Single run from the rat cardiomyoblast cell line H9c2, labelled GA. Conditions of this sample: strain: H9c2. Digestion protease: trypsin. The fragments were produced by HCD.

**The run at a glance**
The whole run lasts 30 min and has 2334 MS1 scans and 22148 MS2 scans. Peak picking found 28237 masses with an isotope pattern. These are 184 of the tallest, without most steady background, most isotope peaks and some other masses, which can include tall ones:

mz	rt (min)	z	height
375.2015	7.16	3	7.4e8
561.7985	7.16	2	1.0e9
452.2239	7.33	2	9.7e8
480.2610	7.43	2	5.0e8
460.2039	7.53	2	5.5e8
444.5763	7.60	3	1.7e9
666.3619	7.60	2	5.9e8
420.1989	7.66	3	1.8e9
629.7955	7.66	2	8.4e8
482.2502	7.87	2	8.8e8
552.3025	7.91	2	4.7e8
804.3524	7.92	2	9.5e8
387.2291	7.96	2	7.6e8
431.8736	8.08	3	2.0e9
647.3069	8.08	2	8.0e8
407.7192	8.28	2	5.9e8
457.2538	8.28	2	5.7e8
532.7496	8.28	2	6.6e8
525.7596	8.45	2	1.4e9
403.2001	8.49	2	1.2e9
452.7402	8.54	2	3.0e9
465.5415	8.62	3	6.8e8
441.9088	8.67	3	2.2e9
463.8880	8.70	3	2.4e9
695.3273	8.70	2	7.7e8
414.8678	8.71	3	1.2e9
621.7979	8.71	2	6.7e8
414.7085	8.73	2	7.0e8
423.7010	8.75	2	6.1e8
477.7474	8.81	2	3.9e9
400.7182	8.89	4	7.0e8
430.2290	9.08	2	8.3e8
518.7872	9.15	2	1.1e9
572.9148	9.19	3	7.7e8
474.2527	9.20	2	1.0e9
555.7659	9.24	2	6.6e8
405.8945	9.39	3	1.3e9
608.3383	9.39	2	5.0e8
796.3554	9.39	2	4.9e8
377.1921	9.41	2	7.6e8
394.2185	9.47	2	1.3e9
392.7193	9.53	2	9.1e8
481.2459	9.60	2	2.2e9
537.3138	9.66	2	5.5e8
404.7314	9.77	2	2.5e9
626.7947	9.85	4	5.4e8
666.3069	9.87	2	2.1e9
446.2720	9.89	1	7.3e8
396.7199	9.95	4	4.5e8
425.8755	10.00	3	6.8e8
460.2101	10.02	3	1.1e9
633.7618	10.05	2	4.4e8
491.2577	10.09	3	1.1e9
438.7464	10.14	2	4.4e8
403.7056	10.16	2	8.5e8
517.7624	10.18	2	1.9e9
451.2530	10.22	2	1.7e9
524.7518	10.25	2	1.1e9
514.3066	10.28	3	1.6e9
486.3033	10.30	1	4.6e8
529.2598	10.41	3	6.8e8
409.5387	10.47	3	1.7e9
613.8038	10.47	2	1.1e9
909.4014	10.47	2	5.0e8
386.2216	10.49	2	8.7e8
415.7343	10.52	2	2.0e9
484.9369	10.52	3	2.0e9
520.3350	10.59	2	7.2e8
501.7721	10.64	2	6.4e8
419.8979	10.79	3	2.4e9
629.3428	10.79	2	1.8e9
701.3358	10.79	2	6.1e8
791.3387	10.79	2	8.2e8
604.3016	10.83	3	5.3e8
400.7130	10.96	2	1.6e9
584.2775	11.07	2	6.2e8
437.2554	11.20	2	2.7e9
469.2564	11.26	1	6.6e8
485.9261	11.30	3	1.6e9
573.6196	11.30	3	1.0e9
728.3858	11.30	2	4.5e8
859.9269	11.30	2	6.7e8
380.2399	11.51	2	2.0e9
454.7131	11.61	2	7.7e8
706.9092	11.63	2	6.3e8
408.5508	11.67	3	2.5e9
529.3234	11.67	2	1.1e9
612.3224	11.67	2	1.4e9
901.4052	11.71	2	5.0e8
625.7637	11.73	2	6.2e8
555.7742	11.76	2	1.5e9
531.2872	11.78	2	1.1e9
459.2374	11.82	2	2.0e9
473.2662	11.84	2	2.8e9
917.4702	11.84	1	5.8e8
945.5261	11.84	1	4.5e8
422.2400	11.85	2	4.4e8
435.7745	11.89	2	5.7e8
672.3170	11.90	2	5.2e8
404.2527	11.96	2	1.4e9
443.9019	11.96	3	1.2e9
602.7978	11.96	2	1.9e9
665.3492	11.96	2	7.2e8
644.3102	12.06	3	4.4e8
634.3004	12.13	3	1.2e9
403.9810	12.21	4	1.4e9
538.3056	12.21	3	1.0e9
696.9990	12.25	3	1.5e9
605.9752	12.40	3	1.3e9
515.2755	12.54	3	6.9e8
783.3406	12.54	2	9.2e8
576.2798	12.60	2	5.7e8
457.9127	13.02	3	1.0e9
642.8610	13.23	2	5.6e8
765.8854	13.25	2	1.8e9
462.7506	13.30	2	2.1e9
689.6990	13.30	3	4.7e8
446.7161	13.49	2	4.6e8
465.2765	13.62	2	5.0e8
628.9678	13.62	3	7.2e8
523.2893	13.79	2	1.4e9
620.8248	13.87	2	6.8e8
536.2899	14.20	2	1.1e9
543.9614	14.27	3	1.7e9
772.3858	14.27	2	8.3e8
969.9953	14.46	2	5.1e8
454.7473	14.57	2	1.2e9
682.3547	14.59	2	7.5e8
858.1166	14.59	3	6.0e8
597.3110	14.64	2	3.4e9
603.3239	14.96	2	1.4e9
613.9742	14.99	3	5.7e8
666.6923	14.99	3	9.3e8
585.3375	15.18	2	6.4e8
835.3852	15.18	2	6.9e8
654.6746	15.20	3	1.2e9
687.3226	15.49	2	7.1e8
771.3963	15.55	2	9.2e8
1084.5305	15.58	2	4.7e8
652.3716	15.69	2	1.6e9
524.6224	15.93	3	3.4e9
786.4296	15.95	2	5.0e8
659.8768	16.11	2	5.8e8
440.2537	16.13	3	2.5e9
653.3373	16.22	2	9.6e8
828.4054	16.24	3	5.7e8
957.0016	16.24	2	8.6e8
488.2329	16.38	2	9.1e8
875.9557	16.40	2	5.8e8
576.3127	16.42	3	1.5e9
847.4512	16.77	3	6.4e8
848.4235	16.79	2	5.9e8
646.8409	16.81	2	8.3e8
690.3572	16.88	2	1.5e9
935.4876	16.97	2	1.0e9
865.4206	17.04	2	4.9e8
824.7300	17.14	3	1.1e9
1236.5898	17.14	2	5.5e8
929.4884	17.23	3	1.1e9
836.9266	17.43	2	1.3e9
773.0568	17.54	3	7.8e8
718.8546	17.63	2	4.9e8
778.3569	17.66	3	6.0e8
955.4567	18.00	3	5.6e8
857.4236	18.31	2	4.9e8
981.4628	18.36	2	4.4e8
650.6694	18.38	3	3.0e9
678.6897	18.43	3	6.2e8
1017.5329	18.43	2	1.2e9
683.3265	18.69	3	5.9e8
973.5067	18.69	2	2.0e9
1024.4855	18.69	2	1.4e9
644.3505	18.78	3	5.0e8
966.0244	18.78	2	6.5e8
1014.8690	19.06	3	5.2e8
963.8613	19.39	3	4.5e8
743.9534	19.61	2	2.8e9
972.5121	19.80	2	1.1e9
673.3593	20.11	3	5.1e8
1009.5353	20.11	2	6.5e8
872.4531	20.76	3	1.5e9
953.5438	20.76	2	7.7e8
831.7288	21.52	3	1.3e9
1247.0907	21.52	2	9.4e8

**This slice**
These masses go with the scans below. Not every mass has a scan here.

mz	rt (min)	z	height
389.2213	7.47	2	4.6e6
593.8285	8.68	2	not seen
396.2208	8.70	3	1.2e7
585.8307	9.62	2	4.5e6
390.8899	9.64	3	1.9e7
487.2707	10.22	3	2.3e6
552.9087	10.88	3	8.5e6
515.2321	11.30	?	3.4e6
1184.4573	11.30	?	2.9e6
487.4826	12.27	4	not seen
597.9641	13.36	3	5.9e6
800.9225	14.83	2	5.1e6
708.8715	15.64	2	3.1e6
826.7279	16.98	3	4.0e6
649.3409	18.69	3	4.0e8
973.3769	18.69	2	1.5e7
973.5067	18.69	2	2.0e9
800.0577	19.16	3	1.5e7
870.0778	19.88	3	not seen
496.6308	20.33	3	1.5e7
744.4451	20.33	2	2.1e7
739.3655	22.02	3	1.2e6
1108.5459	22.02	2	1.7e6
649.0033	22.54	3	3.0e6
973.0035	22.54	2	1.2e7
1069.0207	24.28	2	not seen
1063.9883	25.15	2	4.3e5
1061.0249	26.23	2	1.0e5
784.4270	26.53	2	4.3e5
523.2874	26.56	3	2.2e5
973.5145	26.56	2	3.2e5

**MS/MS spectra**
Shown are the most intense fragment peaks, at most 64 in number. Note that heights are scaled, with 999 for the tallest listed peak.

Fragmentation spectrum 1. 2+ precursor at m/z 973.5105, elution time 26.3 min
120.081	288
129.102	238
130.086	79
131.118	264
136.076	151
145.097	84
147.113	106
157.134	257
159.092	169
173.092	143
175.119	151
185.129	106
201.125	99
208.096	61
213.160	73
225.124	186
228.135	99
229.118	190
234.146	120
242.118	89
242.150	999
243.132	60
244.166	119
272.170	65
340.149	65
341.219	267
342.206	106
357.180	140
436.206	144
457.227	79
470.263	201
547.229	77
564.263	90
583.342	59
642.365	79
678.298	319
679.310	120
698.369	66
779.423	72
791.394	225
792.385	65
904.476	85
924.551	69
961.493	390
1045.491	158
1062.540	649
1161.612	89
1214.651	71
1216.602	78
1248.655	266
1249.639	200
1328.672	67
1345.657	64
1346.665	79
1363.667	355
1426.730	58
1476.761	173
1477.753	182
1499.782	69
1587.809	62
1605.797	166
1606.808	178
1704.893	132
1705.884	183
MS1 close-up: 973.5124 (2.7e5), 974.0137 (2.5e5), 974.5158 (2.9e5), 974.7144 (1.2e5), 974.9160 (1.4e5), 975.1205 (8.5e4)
Assignments: [(147.11, "y1"), (234.15, "y2"), (436.21, "y4"), (564.26, "y5"), (678.30, "y6"), (791.39, "y7"), (904.48, "y8"), (961.49, "y9"), (1062.54, "y10"), (1161.61, "y11"), (1248.66, "y12"), (1363.67, "y13"), (1476.76, "y14"), (1605.80, "y15"), (1704.89, "y16"), (242.15, "b2"), (341.22, "b3"), (470.26, "b4"), (583.34, "b5"), (698.37, "b6"), (129.10, "y1-H2O"), (130.09, "y1-NH3"), (547.23, "y5-NH3"), (1345.66, "y13-H2O"), (1346.67, "y13-NH3"), (1587.81, "y15-H2O"), (225.12, "b2-NH3"), (201.13, "int. VT"), (228.14, "int. QV"), (229.12, "int. VE"), (342.21, "int. VEL"), (357.18, "int. QVE"), (457.23, "int. VELD"), (1477.75, "y14 iso1"), (1606.81, "y15 iso1"), (1705.88, "y16 iso1")]
Peptide matches:
  LQVELDSVTGLLNQSDSK	0.99

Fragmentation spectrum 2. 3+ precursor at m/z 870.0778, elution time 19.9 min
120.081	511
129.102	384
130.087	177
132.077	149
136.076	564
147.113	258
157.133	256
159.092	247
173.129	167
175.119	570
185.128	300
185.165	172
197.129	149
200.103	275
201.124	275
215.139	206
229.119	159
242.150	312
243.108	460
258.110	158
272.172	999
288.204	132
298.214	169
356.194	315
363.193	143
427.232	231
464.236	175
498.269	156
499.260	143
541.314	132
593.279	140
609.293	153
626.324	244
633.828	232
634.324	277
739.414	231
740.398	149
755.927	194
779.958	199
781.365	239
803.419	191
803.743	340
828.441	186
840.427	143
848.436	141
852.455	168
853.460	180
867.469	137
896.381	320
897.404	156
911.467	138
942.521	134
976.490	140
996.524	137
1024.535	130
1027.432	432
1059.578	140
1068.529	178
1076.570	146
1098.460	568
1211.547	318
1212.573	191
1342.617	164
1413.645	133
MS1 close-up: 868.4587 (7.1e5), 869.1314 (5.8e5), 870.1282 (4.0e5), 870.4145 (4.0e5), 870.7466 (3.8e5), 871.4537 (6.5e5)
Assignments: [(147.11, "y1"), (363.19, "y3"), (464.24, "y4"), (593.28, "y5"), (781.37, "y7"), (896.38, "y8"), (1027.43, "y9"), (1098.46, "y10"), (1211.55, "y11"), (1413.65, "y13"), (243.11, "b2"), (356.19, "b3"), (427.23, "b4"), (498.27, "b5"), (626.32, "b6"), (739.41, "b7"), (867.47, "b8"), (996.52, "b9"), (129.10, "y1-H2O"), (130.09, "y1-NH3"), (609.29, "b6-NH3")]
Peptide matches:
  NQLAAQIQEAQAMLAMDTSETSEK	0.99

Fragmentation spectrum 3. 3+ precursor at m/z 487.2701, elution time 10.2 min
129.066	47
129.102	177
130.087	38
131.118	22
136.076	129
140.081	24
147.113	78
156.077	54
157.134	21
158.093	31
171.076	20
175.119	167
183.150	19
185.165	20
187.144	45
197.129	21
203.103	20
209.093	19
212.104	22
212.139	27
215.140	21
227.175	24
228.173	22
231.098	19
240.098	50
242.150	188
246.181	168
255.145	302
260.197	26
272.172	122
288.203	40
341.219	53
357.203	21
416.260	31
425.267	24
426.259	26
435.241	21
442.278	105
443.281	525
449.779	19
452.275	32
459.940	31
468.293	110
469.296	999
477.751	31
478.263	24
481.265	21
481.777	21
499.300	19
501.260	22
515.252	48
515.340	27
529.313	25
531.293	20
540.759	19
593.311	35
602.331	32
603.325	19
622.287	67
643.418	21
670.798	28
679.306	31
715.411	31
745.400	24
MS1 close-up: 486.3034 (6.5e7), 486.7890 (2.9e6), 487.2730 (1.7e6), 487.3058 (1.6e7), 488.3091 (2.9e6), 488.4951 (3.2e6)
Assignments: [(175.12, "y1"), (416.26, "y3"), (515.34, "y4"), (643.42, "y5"), (481.78, "y8++"), (158.09, "y1-NH3"), (449.78, "y8-CH4SO++"), (529.31, "y9-H2O++"), (240.10, "b2-NH3"), (481.27, "prec-H2O+++")]
Peptide matches:
  QQQLTAM[Oxidation]KVIQR	0.45
  QQQLTAM[Oxidation]KVLQR	0.45
The sequence fits with Ile and with Leu.

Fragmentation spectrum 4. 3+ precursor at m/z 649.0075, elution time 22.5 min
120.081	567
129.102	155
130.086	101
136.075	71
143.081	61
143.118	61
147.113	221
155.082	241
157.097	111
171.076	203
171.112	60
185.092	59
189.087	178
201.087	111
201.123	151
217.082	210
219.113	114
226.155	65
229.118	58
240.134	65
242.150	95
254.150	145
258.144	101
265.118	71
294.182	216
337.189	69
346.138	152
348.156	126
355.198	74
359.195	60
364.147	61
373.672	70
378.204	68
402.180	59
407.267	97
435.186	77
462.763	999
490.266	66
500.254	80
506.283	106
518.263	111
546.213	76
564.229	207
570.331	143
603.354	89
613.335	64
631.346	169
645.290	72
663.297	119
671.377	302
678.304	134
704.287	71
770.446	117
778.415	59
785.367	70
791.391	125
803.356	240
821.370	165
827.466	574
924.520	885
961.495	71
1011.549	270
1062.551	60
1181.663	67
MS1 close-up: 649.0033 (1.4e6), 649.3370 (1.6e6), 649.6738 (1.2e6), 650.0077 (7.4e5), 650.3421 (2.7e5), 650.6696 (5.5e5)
Assignments: [(147.11, "y1"), (294.18, "y2"), (407.27, "y3"), (570.33, "y4"), (671.38, "y5"), (770.45, "y6"), (827.47, "y7"), (924.52, "y8"), (462.76, "y8++"), (1011.55, "y9"), (506.28, "y9++"), (1181.66, "y11"), (217.08, "b2"), (364.15, "b3"), (435.19, "b4"), (564.23, "b5"), (663.30, "b6"), (821.37, "b8"), (129.10, "y1-H2O"), (130.09, "y1-NH3"), (346.14, "b3-H2O"), (546.21, "b5-H2O"), (645.29, "b6-H2O"), (803.36, "b8-H2O"), (189.09, "a2"), (143.12, "int. GL-CO"), (155.08, "int. PG"), (157.10, "int. GV"), (171.11, "int. GL"), (185.09, "int. SP"), (201.09, "int. AE"), (201.12, "int. VT"), (219.11, "int. FA"), (229.12, "int. EV"), (240.13, "int. VTG-H2O"), (254.15, "int. PGV"), (258.14, "int. VTG"), (265.12, "int. TY"), (348.16, "int. FAE"), (355.20, "int. GLSP"), (359.20, "int. TGLS"), (378.20, "int. TYL"), (518.26, "int. PGVTY"), (631.35, "int. PGVTYL"), (120.08, "imm. F"), (136.08, "imm. Y")]
Peptide matches:
  N[Deamidated]TFAEVTGLSPGVTYLFK	0.99

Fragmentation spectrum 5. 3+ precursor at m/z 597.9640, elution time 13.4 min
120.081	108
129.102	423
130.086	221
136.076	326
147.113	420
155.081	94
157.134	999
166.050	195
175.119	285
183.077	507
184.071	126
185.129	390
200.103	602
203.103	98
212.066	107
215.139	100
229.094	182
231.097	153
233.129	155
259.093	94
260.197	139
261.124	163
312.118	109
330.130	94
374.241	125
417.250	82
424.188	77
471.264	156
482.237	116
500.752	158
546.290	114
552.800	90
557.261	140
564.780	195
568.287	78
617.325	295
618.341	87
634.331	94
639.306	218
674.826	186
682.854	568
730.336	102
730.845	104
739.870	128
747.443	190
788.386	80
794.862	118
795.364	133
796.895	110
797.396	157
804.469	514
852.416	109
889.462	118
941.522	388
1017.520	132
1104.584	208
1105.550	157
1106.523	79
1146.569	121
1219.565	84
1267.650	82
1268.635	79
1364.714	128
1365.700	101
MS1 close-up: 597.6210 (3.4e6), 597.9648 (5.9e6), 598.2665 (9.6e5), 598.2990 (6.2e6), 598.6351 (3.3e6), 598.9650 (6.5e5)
Assignments: [(147.11, "y1"), (260.20, "y2"), (374.24, "y3"), (747.44, "y6"), (804.47, "y7"), (941.52, "y8"), (471.26, "y8++"), (1104.58, "y9"), (552.80, "y9++"), (1267.65, "y10"), (634.33, "y10++"), (1364.71, "y11"), (682.85, "y11++"), (739.87, "y12++"), (796.90, "y13++"), (200.10, "b2"), (129.10, "y1-H2O"), (130.09, "y1-NH3"), (788.39, "y13-NH3++"), (852.42, "y14-NH3++"), (183.08, "b2-NH3"), (155.08, "int. GP"), (229.09, "int. NN"), (233.13, "int. PY-CO"), (261.12, "int. PY"), (424.19, "int. PYY"), (136.08, "imm. Y"), (797.40, "y13++ iso1")]
Peptide matches:
  AQNNPYYHGPYLNLK	0.99

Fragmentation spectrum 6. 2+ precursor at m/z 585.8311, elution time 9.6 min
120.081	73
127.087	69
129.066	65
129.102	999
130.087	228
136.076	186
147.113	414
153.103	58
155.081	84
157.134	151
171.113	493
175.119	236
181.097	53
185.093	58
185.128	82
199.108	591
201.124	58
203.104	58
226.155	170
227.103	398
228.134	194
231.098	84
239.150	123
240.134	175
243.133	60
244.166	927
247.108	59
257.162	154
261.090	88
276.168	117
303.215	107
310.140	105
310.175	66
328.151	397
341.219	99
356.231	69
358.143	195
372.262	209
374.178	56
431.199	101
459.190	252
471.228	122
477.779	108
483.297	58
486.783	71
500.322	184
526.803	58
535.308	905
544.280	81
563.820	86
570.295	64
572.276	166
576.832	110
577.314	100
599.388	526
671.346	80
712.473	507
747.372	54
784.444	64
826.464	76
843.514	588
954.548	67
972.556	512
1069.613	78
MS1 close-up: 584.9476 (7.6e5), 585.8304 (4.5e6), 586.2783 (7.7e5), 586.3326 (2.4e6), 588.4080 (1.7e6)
Assignments: [(147.11, "y1"), (244.17, "y2"), (372.26, "y3"), (500.32, "y4"), (599.39, "y5"), (712.47, "y6"), (843.51, "y7"), (972.56, "y8"), (486.78, "y8++"), (1069.61, "y9"), (535.31, "y9++"), (199.11, "b2"), (328.15, "b3"), (459.19, "b4"), (572.28, "b5"), (671.35, "b6"), (129.10, "y1-H2O"), (130.09, "y1-NH3"), (226.16, "y2-H2O"), (483.30, "y4-NH3"), (954.55, "y8-H2O"), (477.78, "y8-H2O++"), (181.10, "b2-H2O"), (310.14, "b3-H2O"), (171.11, "a2"), (431.20, "a4"), (544.28, "a5"), (576.83, "prec-H2O++"), (577.31, "prec-NH3++"), (227.10, "int. PE"), (228.13, "int. VQ"), (257.16, "int. QK"), (261.09, "int. EM"), (341.22, "int. IVQ"), (356.23, "int. VQK"), (358.14, "int. PEM"), (471.23, "int. PEMI"), (570.30, "int. PEMIV")]
Peptide matches:
  TPEMIVQKPK	0.99

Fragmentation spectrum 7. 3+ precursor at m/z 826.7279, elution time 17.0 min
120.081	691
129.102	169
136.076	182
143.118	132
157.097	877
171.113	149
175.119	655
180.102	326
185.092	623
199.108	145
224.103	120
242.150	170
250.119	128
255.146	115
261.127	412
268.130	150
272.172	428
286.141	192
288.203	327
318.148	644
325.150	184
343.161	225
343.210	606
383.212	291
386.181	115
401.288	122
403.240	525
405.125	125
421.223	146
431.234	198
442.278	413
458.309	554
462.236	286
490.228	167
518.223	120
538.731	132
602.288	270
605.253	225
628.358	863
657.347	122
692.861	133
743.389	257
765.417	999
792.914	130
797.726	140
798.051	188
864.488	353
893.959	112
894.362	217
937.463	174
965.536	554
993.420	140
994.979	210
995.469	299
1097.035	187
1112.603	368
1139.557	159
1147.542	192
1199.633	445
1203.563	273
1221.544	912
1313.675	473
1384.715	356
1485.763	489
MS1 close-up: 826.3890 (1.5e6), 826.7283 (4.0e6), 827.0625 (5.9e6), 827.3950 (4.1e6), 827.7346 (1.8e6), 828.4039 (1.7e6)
Assignments: [(175.12, "y1"), (272.17, "y2"), (343.21, "y3"), (442.28, "y4"), (628.36, "y5"), (765.42, "y6"), (383.21, "y6++"), (864.49, "y7"), (965.54, "y8"), (1112.60, "y9"), (1199.63, "y10"), (1313.68, "y11"), (657.35, "y11++"), (1384.72, "y12"), (692.86, "y12++"), (1485.76, "y13"), (743.39, "y13++"), (792.91, "y14++"), (893.96, "y16++"), (937.46, "y17++"), (994.98, "y18++"), (1097.04, "y20++"), (1147.54, "y21++"), (185.09, "b2"), (286.14, "b3"), (343.16, "b4"), (490.23, "b5"), (605.25, "b6"), (993.42, "b10"), (255.15, "y2-NH3"), (268.13, "b3-H2O"), (325.15, "b4-H2O"), (157.10, "a2"), (462.24, "a5"), (143.12, "int. VA-CO"), (171.11, "int. VA"), (199.11, "int. PT"), (405.13, "int. DSSD"), (518.22, "int. PTGFD"), (120.08, "imm. F")]
Peptide matches:
  SPTGFDSSDVTANSFTVHWVAPR	0.99

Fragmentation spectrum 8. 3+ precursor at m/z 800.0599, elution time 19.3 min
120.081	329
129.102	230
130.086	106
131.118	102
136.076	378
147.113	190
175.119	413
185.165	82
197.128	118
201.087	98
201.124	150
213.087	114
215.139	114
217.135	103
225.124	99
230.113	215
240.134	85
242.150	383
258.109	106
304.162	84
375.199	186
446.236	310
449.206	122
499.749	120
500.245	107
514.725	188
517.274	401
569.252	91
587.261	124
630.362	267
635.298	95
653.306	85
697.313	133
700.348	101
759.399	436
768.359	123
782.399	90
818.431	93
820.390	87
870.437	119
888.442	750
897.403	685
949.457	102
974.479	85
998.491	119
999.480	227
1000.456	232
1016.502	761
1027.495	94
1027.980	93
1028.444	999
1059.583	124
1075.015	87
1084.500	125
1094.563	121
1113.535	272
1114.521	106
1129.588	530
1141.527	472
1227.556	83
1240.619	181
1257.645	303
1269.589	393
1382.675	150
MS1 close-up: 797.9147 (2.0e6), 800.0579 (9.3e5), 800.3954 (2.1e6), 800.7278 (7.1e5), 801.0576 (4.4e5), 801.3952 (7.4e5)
Assignments: [(175.12, "y1"), (630.36, "y5"), (759.40, "y6"), (1016.50, "y9"), (1129.59, "y10"), (1269.59, "b11"), (1382.68, "b12"), (998.49, "y9-H2O"), (999.48, "y9-NH3"), (499.75, "y9-H2O++"), (500.25, "y9-NH3++"), (258.11, "int. AEG")]
Peptide matches:
  [Gln->pyro-Glu]-QQLDELNWSTALAEGERDALR	0.90

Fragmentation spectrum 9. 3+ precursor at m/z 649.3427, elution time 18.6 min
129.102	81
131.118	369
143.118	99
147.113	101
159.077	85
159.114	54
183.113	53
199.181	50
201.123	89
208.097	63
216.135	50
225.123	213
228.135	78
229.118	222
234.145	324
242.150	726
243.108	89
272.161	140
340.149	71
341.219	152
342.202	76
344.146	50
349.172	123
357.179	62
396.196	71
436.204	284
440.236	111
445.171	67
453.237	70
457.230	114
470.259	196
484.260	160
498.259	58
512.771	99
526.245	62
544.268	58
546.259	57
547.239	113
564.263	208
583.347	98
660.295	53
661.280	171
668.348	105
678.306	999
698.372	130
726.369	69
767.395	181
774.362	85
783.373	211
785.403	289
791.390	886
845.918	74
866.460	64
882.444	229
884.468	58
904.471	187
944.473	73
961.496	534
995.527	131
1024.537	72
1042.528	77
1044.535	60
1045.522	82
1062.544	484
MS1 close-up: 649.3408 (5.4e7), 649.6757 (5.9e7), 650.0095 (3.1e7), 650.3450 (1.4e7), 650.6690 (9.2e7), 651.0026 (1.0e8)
The same neutral mass as scan 1, at another charge, but 8 min earlier. Shared peaks include scan 1's y2, y4, y5, y6, y7, y8, y9 and y10.
Assignments: [(147.11, "y1"), (234.15, "y2"), (349.17, "y3"), (436.20, "y4"), (564.26, "y5"), (678.31, "y6"), (791.39, "y7"), (396.20, "y7++"), (904.47, "y8"), (961.50, "y9"), (1062.54, "y10"), (242.15, "b2"), (341.22, "b3"), (470.26, "b4"), (583.35, "b5"), (698.37, "b6"), (785.40, "b7"), (884.47, "b8"), (129.10, "y1-H2O"), (216.14, "y2-H2O"), (547.24, "y5-NH3"), (660.30, "y6-H2O"), (661.28, "y6-NH3"), (774.36, "y7-NH3"), (944.47, "y9-NH3"), (1044.54, "y10-H2O"), (1045.52, "y10-NH3"), (225.12, "b2-NH3"), (453.24, "b4-NH3"), (767.40, "b7-H2O"), (866.46, "b8-H2O"), (1024.54, "b10-H2O"), (159.08, "int. TG"), (183.11, "int. VT-H2O"), (201.12, "int. VT"), (228.14, "int. QV"), (229.12, "int. VE"), (243.11, "int. NQ"), (272.16, "int. TGL"), (342.20, "int. VEL"), (357.18, "int. QVE"), (445.17, "int. NQSD"), (457.23, "int. VELD")]
Peptide matches:
  LQVELDSVTGLLNQSDSK	0.99

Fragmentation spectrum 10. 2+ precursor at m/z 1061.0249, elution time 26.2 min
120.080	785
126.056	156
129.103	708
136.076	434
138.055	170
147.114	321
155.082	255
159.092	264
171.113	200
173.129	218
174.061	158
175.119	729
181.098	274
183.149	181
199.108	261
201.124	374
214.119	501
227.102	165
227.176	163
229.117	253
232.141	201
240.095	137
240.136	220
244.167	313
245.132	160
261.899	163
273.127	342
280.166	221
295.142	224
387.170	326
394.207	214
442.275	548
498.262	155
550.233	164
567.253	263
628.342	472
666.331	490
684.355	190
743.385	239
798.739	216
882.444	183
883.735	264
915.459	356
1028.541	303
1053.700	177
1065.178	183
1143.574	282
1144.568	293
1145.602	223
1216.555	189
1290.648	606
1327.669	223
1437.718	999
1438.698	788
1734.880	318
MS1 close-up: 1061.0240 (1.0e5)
Assignments: [(175.12, "y1"), (232.14, "y2"), (442.28, "y4"), (628.34, "y6"), (915.46, "y9"), (1028.54, "y10"), (1143.57, "y11"), (1290.65, "y12"), (1437.72, "y13"), (1734.88, "y16"), (174.06, "b1"), (273.13, "b2"), (387.17, "b3"), (567.25, "b5-H2O"), (666.33, "b6-H2O"), (245.13, "a2"), (171.11, "int. LG"), (173.13, "int. TV-CO"), (181.10, "int. PT-H2O"), (199.11, "int. PT"), (201.12, "int. TV"), (214.12, "int. VN"), (227.10, "int. EP"), (229.12, "int. DI"), (120.08, "imm. F"), (1144.57, "y11 iso1")]
Peptide matches:
  [Acetyl]-MVNPTVFFDITADGEPLGR	0.99

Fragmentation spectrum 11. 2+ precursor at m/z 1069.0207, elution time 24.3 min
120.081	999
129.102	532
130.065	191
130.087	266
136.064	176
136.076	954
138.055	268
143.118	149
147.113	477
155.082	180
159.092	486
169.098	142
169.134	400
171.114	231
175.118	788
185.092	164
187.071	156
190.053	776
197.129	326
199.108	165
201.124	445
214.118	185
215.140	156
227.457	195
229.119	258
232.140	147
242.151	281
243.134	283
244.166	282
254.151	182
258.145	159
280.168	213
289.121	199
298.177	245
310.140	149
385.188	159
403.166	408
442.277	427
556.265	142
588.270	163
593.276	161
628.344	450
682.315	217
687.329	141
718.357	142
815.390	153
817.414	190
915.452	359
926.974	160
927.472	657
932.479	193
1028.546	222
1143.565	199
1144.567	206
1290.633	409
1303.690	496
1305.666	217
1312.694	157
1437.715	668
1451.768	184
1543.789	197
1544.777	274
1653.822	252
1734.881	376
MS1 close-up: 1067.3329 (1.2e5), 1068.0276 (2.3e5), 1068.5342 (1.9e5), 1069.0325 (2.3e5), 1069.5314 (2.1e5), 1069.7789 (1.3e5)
Compared with scan 10, the neutral mass is about 15.99 Da heavier. The peaks in common include that scan's y4, y6, y9, y10, y11, y12, y13 and y16. Shifted by that mass: that scan's b1 to 190.05, b2 to 289.12, b3 to 403.17.
Assignments: [(175.12, "y1"), (232.14, "y2"), (442.28, "y4"), (628.34, "y6"), (915.45, "y9"), (1028.55, "y10"), (1143.57, "y11"), (1290.63, "y12"), (1437.72, "y13"), (1734.88, "y16"), (190.05, "b1"), (289.12, "b2"), (403.17, "b3"), (682.32, "b6-H2O"), (280.17, "int. PTV-H2O"), (298.18, "int. PTV"), (120.08, "imm. F"), (1144.57, "y11 iso1")]
Peptide matches:
  [Acetyl]-M[Oxidation]VNPTVFFDITADGEPLGR	0.99

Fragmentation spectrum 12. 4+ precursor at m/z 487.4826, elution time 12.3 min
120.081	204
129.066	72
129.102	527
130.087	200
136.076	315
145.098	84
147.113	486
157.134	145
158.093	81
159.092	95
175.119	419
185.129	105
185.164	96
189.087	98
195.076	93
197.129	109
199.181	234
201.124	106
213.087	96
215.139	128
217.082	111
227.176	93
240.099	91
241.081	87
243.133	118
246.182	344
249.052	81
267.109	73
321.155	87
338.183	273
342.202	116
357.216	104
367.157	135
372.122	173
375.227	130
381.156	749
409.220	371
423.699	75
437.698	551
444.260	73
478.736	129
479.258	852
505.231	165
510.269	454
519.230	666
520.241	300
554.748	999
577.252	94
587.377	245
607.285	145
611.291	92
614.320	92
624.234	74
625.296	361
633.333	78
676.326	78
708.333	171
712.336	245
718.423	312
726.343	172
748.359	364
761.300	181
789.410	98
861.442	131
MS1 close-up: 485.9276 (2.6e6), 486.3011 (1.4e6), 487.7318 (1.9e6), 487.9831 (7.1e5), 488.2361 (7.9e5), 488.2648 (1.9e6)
Assignments: [(175.12, "y1"), (338.18, "y2"), (409.22, "y3"), (510.27, "y4"), (625.30, "y5"), (726.34, "y6"), (267.11, "b2"), (761.30, "b6"), (381.16, "b6++"), (437.70, "b7++"), (519.23, "b8++"), (554.75, "b9++"), (611.29, "b10++"), (158.09, "y1-NH3"), (321.16, "y2-NH3"), (607.29, "y5-H2O"), (708.33, "y6-H2O"), (157.13, "int. AI-CO"), (185.13, "int. AI"), (189.09, "int. TD-CO"), (197.13, "int. IT-H2O"), (215.14, "int. IT"), (217.08, "int. TD"), (136.08, "imm. Y")]
Peptide matches:
  HEM[Dioxidation]PPHIYAITDTAYR	0.85
  other	0.15

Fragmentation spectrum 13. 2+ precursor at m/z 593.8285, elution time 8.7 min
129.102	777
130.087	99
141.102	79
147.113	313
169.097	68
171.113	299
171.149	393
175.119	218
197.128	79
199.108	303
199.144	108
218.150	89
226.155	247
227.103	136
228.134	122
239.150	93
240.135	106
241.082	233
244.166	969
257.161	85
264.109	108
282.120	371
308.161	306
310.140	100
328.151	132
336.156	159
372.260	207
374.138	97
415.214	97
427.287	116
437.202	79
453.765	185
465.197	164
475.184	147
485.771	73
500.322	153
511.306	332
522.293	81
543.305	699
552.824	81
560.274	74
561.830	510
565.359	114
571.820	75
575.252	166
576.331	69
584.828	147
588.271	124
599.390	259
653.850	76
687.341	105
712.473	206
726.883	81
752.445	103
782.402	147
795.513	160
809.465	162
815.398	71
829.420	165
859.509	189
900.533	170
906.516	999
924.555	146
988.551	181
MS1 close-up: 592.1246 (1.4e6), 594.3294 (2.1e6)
Relative to scan 6, this peptide measures about 15.99 Da heavier. The peaks in common include that scan's b2, b3, y1, y2, y3, y4, y5 and y6. Moved by the same mass: that scan's b4 to 475.18, b5 to 588.27, b6 to 687.34, y7 to 859.51, y8 to 988.55.
Assignments: [(147.11, "y1"), (244.17, "y2"), (372.26, "y3"), (500.32, "y4"), (599.39, "y5"), (712.47, "y6"), (859.51, "y7"), (988.55, "y8"), (543.31, "y9++"), (199.11, "b2"), (328.15, "b3"), (475.18, "b4"), (588.27, "b5"), (687.34, "b6"), (815.40, "b7"), (129.10, "y1-H2O"), (130.09, "y1-NH3"), (226.16, "y2-H2O"), (795.51, "y7-CH4SO"), (924.56, "y8-CH4SO"), (485.77, "y8-H2O++"), (511.31, "y9-CH4SO++"), (310.14, "b3-H2O"), (171.11, "a2"), (560.27, "a5"), (561.83, "prec-CH4SO++"), (584.83, "prec-H2O++"), (374.14, "int. PEM[Oxidation]")]
Peptide matches:
  TPEM[Oxidation]IVQKPK	0.99

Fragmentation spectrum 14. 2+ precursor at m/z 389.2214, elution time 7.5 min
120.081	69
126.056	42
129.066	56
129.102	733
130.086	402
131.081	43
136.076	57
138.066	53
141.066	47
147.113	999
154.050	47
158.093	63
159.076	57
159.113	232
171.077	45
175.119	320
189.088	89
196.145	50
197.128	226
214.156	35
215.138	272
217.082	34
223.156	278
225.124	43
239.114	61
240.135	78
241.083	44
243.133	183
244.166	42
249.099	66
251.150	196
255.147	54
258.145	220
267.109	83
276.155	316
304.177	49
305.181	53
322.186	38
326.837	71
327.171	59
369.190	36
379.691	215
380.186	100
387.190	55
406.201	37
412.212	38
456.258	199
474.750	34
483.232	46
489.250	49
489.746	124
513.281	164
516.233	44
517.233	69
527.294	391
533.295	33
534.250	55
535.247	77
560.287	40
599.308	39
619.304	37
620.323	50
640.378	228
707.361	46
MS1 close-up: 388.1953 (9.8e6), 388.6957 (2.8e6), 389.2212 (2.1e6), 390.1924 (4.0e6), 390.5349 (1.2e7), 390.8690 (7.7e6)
Assignments: [(175.12, "y1"), (456.26, "y4"), (527.29, "y5"), (640.38, "y6"), (251.15, "b2"), (322.19, "b3"), (158.09, "y1-NH3"), (255.15, "y2-NH3"), (304.18, "b3-H2O"), (223.16, "a2")]
Peptide matches:
  HLAPSPR	0.95

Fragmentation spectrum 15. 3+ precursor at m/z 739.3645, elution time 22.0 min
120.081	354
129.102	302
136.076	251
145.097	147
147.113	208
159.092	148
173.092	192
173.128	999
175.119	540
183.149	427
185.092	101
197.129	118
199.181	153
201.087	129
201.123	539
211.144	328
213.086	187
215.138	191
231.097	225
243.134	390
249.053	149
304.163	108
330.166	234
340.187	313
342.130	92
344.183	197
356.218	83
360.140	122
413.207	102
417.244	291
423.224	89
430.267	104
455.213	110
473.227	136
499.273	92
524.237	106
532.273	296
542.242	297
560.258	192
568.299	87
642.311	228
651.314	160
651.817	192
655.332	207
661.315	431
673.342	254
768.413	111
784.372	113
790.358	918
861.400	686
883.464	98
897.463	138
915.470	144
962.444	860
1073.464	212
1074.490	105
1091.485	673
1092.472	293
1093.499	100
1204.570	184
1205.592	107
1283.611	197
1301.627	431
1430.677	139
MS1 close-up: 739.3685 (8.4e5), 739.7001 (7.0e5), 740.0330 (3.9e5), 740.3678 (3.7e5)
Assignments: [(175.12, "y1"), (304.16, "y2"), (417.24, "y3"), (532.27, "y4"), (661.32, "y5"), (790.36, "y6"), (861.40, "y7"), (962.44, "y8"), (1091.49, "y9"), (1204.57, "y10"), (1301.63, "y11"), (651.31, "y11++"), (1430.68, "y12"), (201.12, "b2"), (330.17, "b3"), (560.26, "b5"), (673.34, "b6"), (915.47, "b8"), (1283.61, "y11-H2O"), (642.31, "y11-H2O++"), (413.21, "b4-H2O"), (542.24, "b5-H2O"), (655.33, "b6-H2O"), (768.41, "b7-H2O"), (897.46, "b8-H2O"), (173.13, "a2"), (145.10, "int. TA-CO"), (173.09, "int. TA"), (183.15, "int. PL-CO"), (201.09, "int. AE"), (211.14, "int. PL"), (213.09, "int. ET-H2O"), (215.14, "int. LE-CO"), (231.10, "int. ET"), (243.13, "int. LE"), (340.19, "int. IEP"), (342.13, "int. ETE-H2O"), (344.18, "int. LET"), (356.22, "int. EII"), (360.14, "int. ETE"), (473.23, "int. LETE"), (651.82, "y11++ iso1")]
Peptide matches:
  SLETEIIEPLETAEEDLER	0.99

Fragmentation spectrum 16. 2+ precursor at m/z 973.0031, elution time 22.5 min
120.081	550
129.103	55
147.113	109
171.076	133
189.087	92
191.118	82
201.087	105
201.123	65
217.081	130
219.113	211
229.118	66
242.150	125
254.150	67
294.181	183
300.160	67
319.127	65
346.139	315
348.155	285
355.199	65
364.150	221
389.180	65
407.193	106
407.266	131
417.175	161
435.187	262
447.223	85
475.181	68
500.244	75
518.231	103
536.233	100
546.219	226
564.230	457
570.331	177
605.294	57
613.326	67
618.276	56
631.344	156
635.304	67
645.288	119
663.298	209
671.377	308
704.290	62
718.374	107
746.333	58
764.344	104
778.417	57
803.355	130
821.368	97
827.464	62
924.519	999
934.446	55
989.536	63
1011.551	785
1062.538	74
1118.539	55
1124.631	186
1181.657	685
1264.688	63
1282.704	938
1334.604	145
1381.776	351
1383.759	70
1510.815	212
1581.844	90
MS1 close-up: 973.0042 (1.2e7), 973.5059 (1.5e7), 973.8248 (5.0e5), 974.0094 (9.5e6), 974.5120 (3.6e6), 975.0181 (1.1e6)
Same neutral mass as scan 4, at another charge and at about the same time. The peaks in common include that scan's y2, y3, y4, y5, y7, y8, y9 and y11.
Assignments: [(147.11, "y1"), (294.18, "y2"), (407.27, "y3"), (570.33, "y4"), (671.38, "y5"), (827.46, "y7"), (924.52, "y8"), (1011.55, "y9"), (1124.63, "y10"), (1181.66, "y11"), (1282.70, "y12"), (1381.78, "y13"), (1510.82, "y14"), (1581.84, "y15"), (217.08, "b2"), (364.15, "b3"), (435.19, "b4"), (564.23, "b5"), (663.30, "b6"), (764.34, "b7"), (821.37, "b8"), (934.45, "b9"), (1118.54, "b11"), (129.10, "y1-H2O"), (1264.69, "y12-H2O"), (346.14, "b3-H2O"), (417.18, "b4-H2O"), (546.22, "b5-H2O"), (645.29, "b6-H2O"), (746.33, "b7-H2O"), (803.36, "b8-H2O"), (189.09, "a2"), (407.19, "a4"), (536.23, "a5"), (635.30, "a6"), (191.12, "int. FA-CO"), (201.09, "int. AE"), (201.12, "int. VT"), (219.11, "int. FA"), (229.12, "int. EV"), (254.15, "int. PGV"), (348.16, "int. FAE"), (355.20, "int. GLSP"), (447.22, "int. FAEV"), (631.34, "int. PGVTYL"), (120.08, "imm. F")]
Peptide matches:
  N[Deamidated]TFAEVTGLSPGVTYLFK	0.99

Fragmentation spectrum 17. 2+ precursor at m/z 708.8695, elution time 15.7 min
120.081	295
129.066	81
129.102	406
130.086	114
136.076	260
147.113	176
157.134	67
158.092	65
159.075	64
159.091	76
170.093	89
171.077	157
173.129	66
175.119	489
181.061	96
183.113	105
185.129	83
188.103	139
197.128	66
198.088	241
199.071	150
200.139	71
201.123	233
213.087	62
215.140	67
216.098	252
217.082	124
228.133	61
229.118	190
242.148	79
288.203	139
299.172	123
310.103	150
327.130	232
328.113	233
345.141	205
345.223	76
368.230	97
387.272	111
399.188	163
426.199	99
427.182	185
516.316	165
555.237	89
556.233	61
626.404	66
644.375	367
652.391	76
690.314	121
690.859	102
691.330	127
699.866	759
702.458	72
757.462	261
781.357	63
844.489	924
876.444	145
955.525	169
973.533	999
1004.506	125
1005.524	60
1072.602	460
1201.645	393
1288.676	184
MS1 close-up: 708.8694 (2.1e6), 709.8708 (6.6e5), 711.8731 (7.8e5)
Assignments: [(175.12, "y1"), (288.20, "y2"), (387.27, "y3"), (516.32, "y4"), (644.38, "y5"), (757.46, "y6"), (844.49, "y7"), (973.53, "y8"), (1072.60, "y9"), (1201.65, "y10"), (1288.68, "y11"), (216.10, "b2"), (345.14, "b3"), (158.09, "y1-NH3"), (955.53, "y8-H2O"), (198.09, "b2-H2O"), (199.07, "b2-NH3"), (327.13, "b3-H2O"), (328.11, "b3-NH3"), (426.20, "b4-H2O"), (427.18, "b4-NH3"), (555.24, "b5-H2O"), (188.10, "a2"), (699.87, "prec-H2O++"), (173.13, "int. SI-CO"), (183.11, "int. SI-H2O"), (201.12, "int. SI"), (217.08, "int. SE"), (229.12, "int. EV"), (242.15, "int. IQ")]
Peptide matches:
  QSEVESIQEVLR	0.99
Probable co-eluting peptide: IANLQTDLSDGLR, charge 2, m/z 708.38; its peaks: b2 185.13, b3 299.17, y3 345.22, y8 876.44, y9 1004.51

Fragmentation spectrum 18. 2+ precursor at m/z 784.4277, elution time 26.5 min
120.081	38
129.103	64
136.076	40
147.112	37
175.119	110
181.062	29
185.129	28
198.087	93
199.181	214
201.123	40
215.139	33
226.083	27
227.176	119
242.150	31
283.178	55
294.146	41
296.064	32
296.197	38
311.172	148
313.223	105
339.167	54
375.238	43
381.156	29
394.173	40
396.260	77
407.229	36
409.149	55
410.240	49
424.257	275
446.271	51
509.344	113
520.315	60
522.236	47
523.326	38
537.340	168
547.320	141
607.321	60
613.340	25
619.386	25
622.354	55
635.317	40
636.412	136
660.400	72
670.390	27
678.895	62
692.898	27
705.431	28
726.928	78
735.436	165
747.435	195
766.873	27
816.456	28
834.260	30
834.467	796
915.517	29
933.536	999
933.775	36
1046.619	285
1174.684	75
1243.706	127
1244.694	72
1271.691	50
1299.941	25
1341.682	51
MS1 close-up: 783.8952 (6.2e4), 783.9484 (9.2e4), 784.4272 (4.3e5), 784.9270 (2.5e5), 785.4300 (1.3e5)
Assignments: [(175.12, "y1"), (375.24, "y3"), (446.27, "y4"), (547.32, "y5"), (660.40, "y6"), (747.44, "y7"), (834.47, "y8"), (933.54, "y9"), (1046.62, "y10"), (1174.68, "y11"), (1341.68, "y12"), (227.18, "b2"), (394.17, "b3"), (522.24, "b4"), (635.32, "b5"), (816.46, "y8-H2O"), (915.52, "y9-H2O"), (1243.71, "y12-H3PO4"), (622.35, "y12-H3PO4++"), (678.90, "y13-H3PO4++"), (296.20, "b3-H3PO4"), (424.26, "b4-H3PO4"), (537.34, "b5-H3PO4"), (636.41, "b6-H3PO4"), (199.18, "a2"), (607.32, "a5"), (735.44, "prec-H3PO4++"), (201.12, "int. SI"), (215.14, "int. IT"), (242.15, "int. QI"), (296.06, "int. S[Phospho]Q"), (409.15, "int. IS[Phospho]Q")]
Peptide matches:
  LIS[Phospho]QIVSSITASLR	0.99

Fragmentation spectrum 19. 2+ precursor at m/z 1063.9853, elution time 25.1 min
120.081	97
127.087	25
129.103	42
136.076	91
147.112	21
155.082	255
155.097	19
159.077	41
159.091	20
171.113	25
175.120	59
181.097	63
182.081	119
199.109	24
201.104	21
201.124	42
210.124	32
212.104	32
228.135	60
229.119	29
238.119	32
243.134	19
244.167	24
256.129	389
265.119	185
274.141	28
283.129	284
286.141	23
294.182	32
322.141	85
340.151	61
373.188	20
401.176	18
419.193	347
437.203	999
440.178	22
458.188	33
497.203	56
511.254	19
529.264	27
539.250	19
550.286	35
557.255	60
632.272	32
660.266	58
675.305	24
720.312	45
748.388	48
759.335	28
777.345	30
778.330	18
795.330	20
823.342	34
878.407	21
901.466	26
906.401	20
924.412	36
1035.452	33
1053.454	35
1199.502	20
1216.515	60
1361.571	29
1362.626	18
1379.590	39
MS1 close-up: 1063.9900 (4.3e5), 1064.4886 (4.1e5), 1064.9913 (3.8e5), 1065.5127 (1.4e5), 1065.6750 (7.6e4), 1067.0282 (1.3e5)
Assignments: [(182.08, "y1"), (283.13, "y2"), (340.15, "y3"), (437.20, "y4"), (550.29, "y5"), (748.39, "y7"), (229.12, "b2"), (286.14, "b3"), (458.19, "b5"), (557.26, "b6"), (777.35, "b8"), (924.41, "b9"), (1053.45, "b10"), (1216.52, "b11"), (1379.59, "b12"), (265.12, "y2-H2O"), (322.14, "y3-H2O"), (419.19, "y4-H2O"), (440.18, "b5-H2O"), (539.25, "b6-H2O"), (759.34, "b8-H2O"), (906.40, "b9-H2O"), (1035.45, "b10-H2O"), (1361.57, "b12-H2O"), (201.12, "a2"), (529.26, "a6"), (127.09, "int. PG-CO"), (155.08, "int. PG"), (159.08, "int. GT"), (171.11, "int. LG"), (181.10, "int. PT-H2O"), (199.11, "int. PT"), (238.12, "int. PGT-H2O"), (256.13, "int. PGT"), (497.20, "int. YGFE"), (120.08, "imm. F"), (136.08, "imm. Y")]
Peptide matches:
  DLGDGVYGFEYYPTIPGTY	0.99

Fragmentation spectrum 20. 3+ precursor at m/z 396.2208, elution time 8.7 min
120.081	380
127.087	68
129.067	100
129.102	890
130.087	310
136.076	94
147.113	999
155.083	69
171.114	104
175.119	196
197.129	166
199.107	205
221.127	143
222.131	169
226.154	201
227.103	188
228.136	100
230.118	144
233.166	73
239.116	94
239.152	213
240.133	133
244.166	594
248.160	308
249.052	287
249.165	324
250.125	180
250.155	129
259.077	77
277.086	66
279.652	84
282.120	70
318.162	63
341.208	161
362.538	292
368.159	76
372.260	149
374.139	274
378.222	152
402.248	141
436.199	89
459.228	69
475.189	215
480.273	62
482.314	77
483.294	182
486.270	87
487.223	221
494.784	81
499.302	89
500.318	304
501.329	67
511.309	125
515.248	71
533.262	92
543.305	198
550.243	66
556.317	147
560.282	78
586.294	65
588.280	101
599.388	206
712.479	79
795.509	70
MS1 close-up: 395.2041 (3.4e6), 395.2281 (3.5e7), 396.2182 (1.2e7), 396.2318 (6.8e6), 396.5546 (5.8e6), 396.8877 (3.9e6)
Same neutral mass as scan 13, in a different charge state and at about the same time. Shared peaks include that scan's b5, y1, y2, y3, y4, y5, y6 and y9++.
Assignments: [(147.11, "y1"), (244.17, "y2"), (372.26, "y3"), (500.32, "y4"), (599.39, "y5"), (712.48, "y6"), (494.78, "y8++"), (543.31, "y9++"), (362.54, "y9+++"), (199.11, "b2"), (475.19, "b4"), (588.28, "b5"), (129.10, "y1-H2O"), (130.09, "y1-NH3"), (226.15, "y2-H2O"), (483.29, "y4-NH3"), (795.51, "y7-CH4SO"), (486.27, "y8-NH3++"), (511.31, "y9-CH4SO++"), (171.11, "a2"), (374.14, "int. PEM[Oxidation]"), (487.22, "int. PEM[Oxidation]I"), (586.29, "int. PEM[Oxidation]IV")]
Peptide matches:
  TPEM[Oxidation]IVQKPK	0.99
Probable co-eluting peptide: SGHPGPVGPAGVR, charge 3, m/z 396.54; its peaks: y1 175.12, b3 282.12, y4 402.25, y5 499.30, y6 556.32

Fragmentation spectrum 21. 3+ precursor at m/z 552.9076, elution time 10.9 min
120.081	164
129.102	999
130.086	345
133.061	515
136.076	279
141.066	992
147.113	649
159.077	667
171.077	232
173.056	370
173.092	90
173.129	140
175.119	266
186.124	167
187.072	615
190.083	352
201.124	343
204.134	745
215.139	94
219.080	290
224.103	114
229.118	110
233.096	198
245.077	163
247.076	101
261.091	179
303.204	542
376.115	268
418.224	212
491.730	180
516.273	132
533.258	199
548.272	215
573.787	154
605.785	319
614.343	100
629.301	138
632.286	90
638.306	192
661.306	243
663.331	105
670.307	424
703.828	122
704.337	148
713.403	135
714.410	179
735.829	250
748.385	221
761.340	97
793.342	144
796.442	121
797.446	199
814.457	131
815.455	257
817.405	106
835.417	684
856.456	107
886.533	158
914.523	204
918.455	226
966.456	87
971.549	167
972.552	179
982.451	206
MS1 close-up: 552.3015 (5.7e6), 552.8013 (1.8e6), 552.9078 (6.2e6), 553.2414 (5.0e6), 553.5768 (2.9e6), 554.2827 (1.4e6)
Assignments: [(147.11, "y1"), (204.13, "y2"), (303.20, "y3"), (533.26, "y5"), (748.39, "y7"), (835.42, "y8"), (982.45, "y9"), (491.73, "y9++"), (548.27, "y10++"), (605.79, "y11++"), (670.31, "y12++"), (735.83, "y13++"), (793.34, "y14++"), (187.07, "b2"), (129.10, "y1-H2O"), (130.09, "y1-NH3"), (186.12, "y2-H2O"), (817.41, "y8-H2O"), (918.46, "y9-CH4SO"), (516.27, "y10-CH4SO++"), (573.79, "y11-CH4SO++"), (638.31, "y12-CH4SO++"), (661.31, "y12-H2O++"), (703.83, "y13-CH4SO++"), (761.34, "y14-CH4SO++"), (159.08, "a2"), (201.12, "int. DL-CO"), (219.08, "int. DM-CO"), (229.12, "int. DL"), (233.10, "int. ME-CO"), (245.08, "int. ED"), (247.08, "int. DM"), (261.09, "int. ME"), (376.12, "int. DME")]
Peptide matches:
  ADMEDLM[Oxidation]SSKDDVGK	0.99

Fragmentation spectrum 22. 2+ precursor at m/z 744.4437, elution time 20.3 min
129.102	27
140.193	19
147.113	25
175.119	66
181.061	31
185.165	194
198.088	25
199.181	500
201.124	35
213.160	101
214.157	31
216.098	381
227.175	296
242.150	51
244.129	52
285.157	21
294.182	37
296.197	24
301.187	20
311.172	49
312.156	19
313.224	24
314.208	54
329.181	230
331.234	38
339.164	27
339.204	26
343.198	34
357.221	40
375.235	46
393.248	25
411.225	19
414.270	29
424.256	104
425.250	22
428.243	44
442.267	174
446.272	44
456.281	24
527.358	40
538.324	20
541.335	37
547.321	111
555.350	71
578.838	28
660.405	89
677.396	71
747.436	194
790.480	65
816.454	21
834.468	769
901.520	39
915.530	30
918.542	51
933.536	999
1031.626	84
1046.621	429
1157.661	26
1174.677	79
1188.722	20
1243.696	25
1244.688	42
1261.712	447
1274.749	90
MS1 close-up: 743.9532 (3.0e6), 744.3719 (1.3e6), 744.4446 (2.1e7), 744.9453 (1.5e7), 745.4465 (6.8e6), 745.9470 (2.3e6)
Compared with scan 18, this peptide measures about 79.97 Da lighter. Recurring here: scan 18's y4, y5, y6, y7, y8, y9, y10 and y11. Moved by the same mass: that scan's b3 to 314.21, b4 to 442.27, b5 to 555.35, y12 to 1261.71.
Assignments: [(175.12, "y1"), (375.24, "y3"), (446.27, "y4"), (547.32, "y5"), (660.41, "y6"), (747.44, "y7"), (834.47, "y8"), (933.54, "y9"), (1046.62, "y10"), (1174.68, "y11"), (1261.71, "y12"), (227.18, "b2"), (314.21, "b3"), (442.27, "b4"), (555.35, "b5"), (357.22, "y3-H2O"), (816.45, "y8-H2O"), (915.53, "y9-H2O"), (1157.66, "y11-NH3"), (578.84, "y11-H2O++"), (1243.70, "y12-H2O"), (1244.69, "y12-NH3"), (296.20, "b3-H2O"), (424.26, "b4-H2O"), (538.32, "b5-NH3"), (199.18, "a2"), (414.27, "a4"), (527.36, "a5"), (198.09, "int. SQ-H2O"), (201.12, "int. IS"), (214.16, "int. QI-CO"), (216.10, "int. SQ"), (242.15, "int. QI"), (311.17, "int. ISQ-H2O"), (329.18, "int. ISQ")]
Peptide matches:
  LISQIVSSITASLR	0.99
Probable co-eluting peptide: VISGVLQLGNIVFK, charge 2, m/z 743.95; its peaks: y1 147.11, b2 213.16, y2 294.18, y3 393.25, b5 456.28, y6 677.40, y7 790.48, y8 918.54, y9 1031.63, y12 1274.75

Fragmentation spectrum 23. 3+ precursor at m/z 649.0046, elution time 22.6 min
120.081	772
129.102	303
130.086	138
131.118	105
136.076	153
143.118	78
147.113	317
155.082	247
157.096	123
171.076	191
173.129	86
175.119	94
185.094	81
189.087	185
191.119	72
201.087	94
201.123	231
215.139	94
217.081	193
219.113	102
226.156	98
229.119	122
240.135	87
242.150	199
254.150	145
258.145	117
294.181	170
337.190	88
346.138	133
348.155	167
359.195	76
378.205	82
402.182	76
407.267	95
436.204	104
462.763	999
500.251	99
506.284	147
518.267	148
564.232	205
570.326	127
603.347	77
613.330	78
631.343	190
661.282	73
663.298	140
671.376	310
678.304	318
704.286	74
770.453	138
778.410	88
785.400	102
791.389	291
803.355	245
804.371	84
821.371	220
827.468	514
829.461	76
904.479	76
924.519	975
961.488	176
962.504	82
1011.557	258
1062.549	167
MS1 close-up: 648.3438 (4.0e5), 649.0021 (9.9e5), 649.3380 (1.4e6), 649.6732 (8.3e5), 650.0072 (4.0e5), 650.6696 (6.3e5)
Same neutral mass as scan 16, at another charge and at about the same time. The peaks in common include scan 16's y1, y2, y3, y4, y5, y7, y8 and y9.
Assignments: [(147.11, "y1"), (294.18, "y2"), (407.27, "y3"), (570.33, "y4"), (671.38, "y5"), (770.45, "y6"), (827.47, "y7"), (924.52, "y8"), (462.76, "y8++"), (1011.56, "y9"), (506.28, "y9++"), (217.08, "b2"), (564.23, "b5"), (663.30, "b6"), (821.37, "b8"), (129.10, "y1-H2O"), (130.09, "y1-NH3"), (346.14, "b3-H2O"), (803.36, "b8-H2O"), (189.09, "a2"), (155.08, "int. PG"), (157.10, "int. GV"), (173.13, "int. VT-CO"), (185.09, "int. SP"), (191.12, "int. FA-CO"), (201.09, "int. AE"), (201.12, "int. VT"), (219.11, "int. FA"), (229.12, "int. EV"), (240.14, "int. VTG-H2O"), (254.15, "int. PGV"), (258.15, "int. VTG"), (348.16, "int. FAE"), (359.20, "int. TGLS"), (378.21, "int. TYL"), (631.34, "int. PGVTYL"), (120.08, "imm. F"), (136.08, "imm. Y")]
Peptide matches:
  N[Deamidated]TFAEVTGLSPGVTYLFK	0.98

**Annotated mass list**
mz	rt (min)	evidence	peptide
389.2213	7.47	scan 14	HLAPSPR
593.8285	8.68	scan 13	TPEM[Oxidation]IVQKPK
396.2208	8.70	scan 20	TPEM[Oxidation]IVQKPK
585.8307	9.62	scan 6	TPEMIVQKPK
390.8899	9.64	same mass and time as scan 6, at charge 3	TPEMIVQKPK
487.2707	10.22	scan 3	QQQLTAM[Oxidation]KVIQR (I or L uncertain)
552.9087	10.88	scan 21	ADMEDLM[Oxidation]SSKDDVGK
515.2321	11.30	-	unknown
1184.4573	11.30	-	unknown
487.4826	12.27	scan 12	HEM[Dioxidation]PPHIYAITDTAYR
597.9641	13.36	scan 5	AQNNPYYHGPYLNLK
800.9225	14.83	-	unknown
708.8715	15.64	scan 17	QSEVESIQEVLR
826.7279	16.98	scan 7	SPTGFDSSDVTANSFTVHWVAPR
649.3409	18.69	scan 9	LQVELDSVTGLLNQSDSK
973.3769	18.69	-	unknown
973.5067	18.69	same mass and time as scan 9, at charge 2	LQVELDSVTGLLNQSDSK
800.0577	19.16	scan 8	[Gln->pyro-Glu]-QQLDELNWSTALAEGERDALR
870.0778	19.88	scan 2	NQLAAQIQEAQAMLAMDTSETSEK
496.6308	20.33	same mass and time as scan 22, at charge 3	LISQIVSSITASLR
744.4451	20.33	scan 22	LISQIVSSITASLR
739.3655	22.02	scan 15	SLETEIIEPLETAEEDLER
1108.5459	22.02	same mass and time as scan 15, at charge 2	SLETEIIEPLETAEEDLER
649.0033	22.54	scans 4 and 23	N[Deamidated]TFAEVTGLSPGVTYLFK
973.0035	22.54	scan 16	N[Deamidated]TFAEVTGLSPGVTYLFK
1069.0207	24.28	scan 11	[Acetyl]-M[Oxidation]VNPTVFFDITADGEPLGR
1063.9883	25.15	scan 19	DLGDGVYGFEYYPTIPGTY
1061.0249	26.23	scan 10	[Acetyl]-MVNPTVFFDITADGEPLGR
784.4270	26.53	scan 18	LIS[Phospho]QIVSSITASLR
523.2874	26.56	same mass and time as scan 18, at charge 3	LIS[Phospho]QIVSSITASLR
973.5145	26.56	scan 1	LQVELDSVTGLLNQSDSK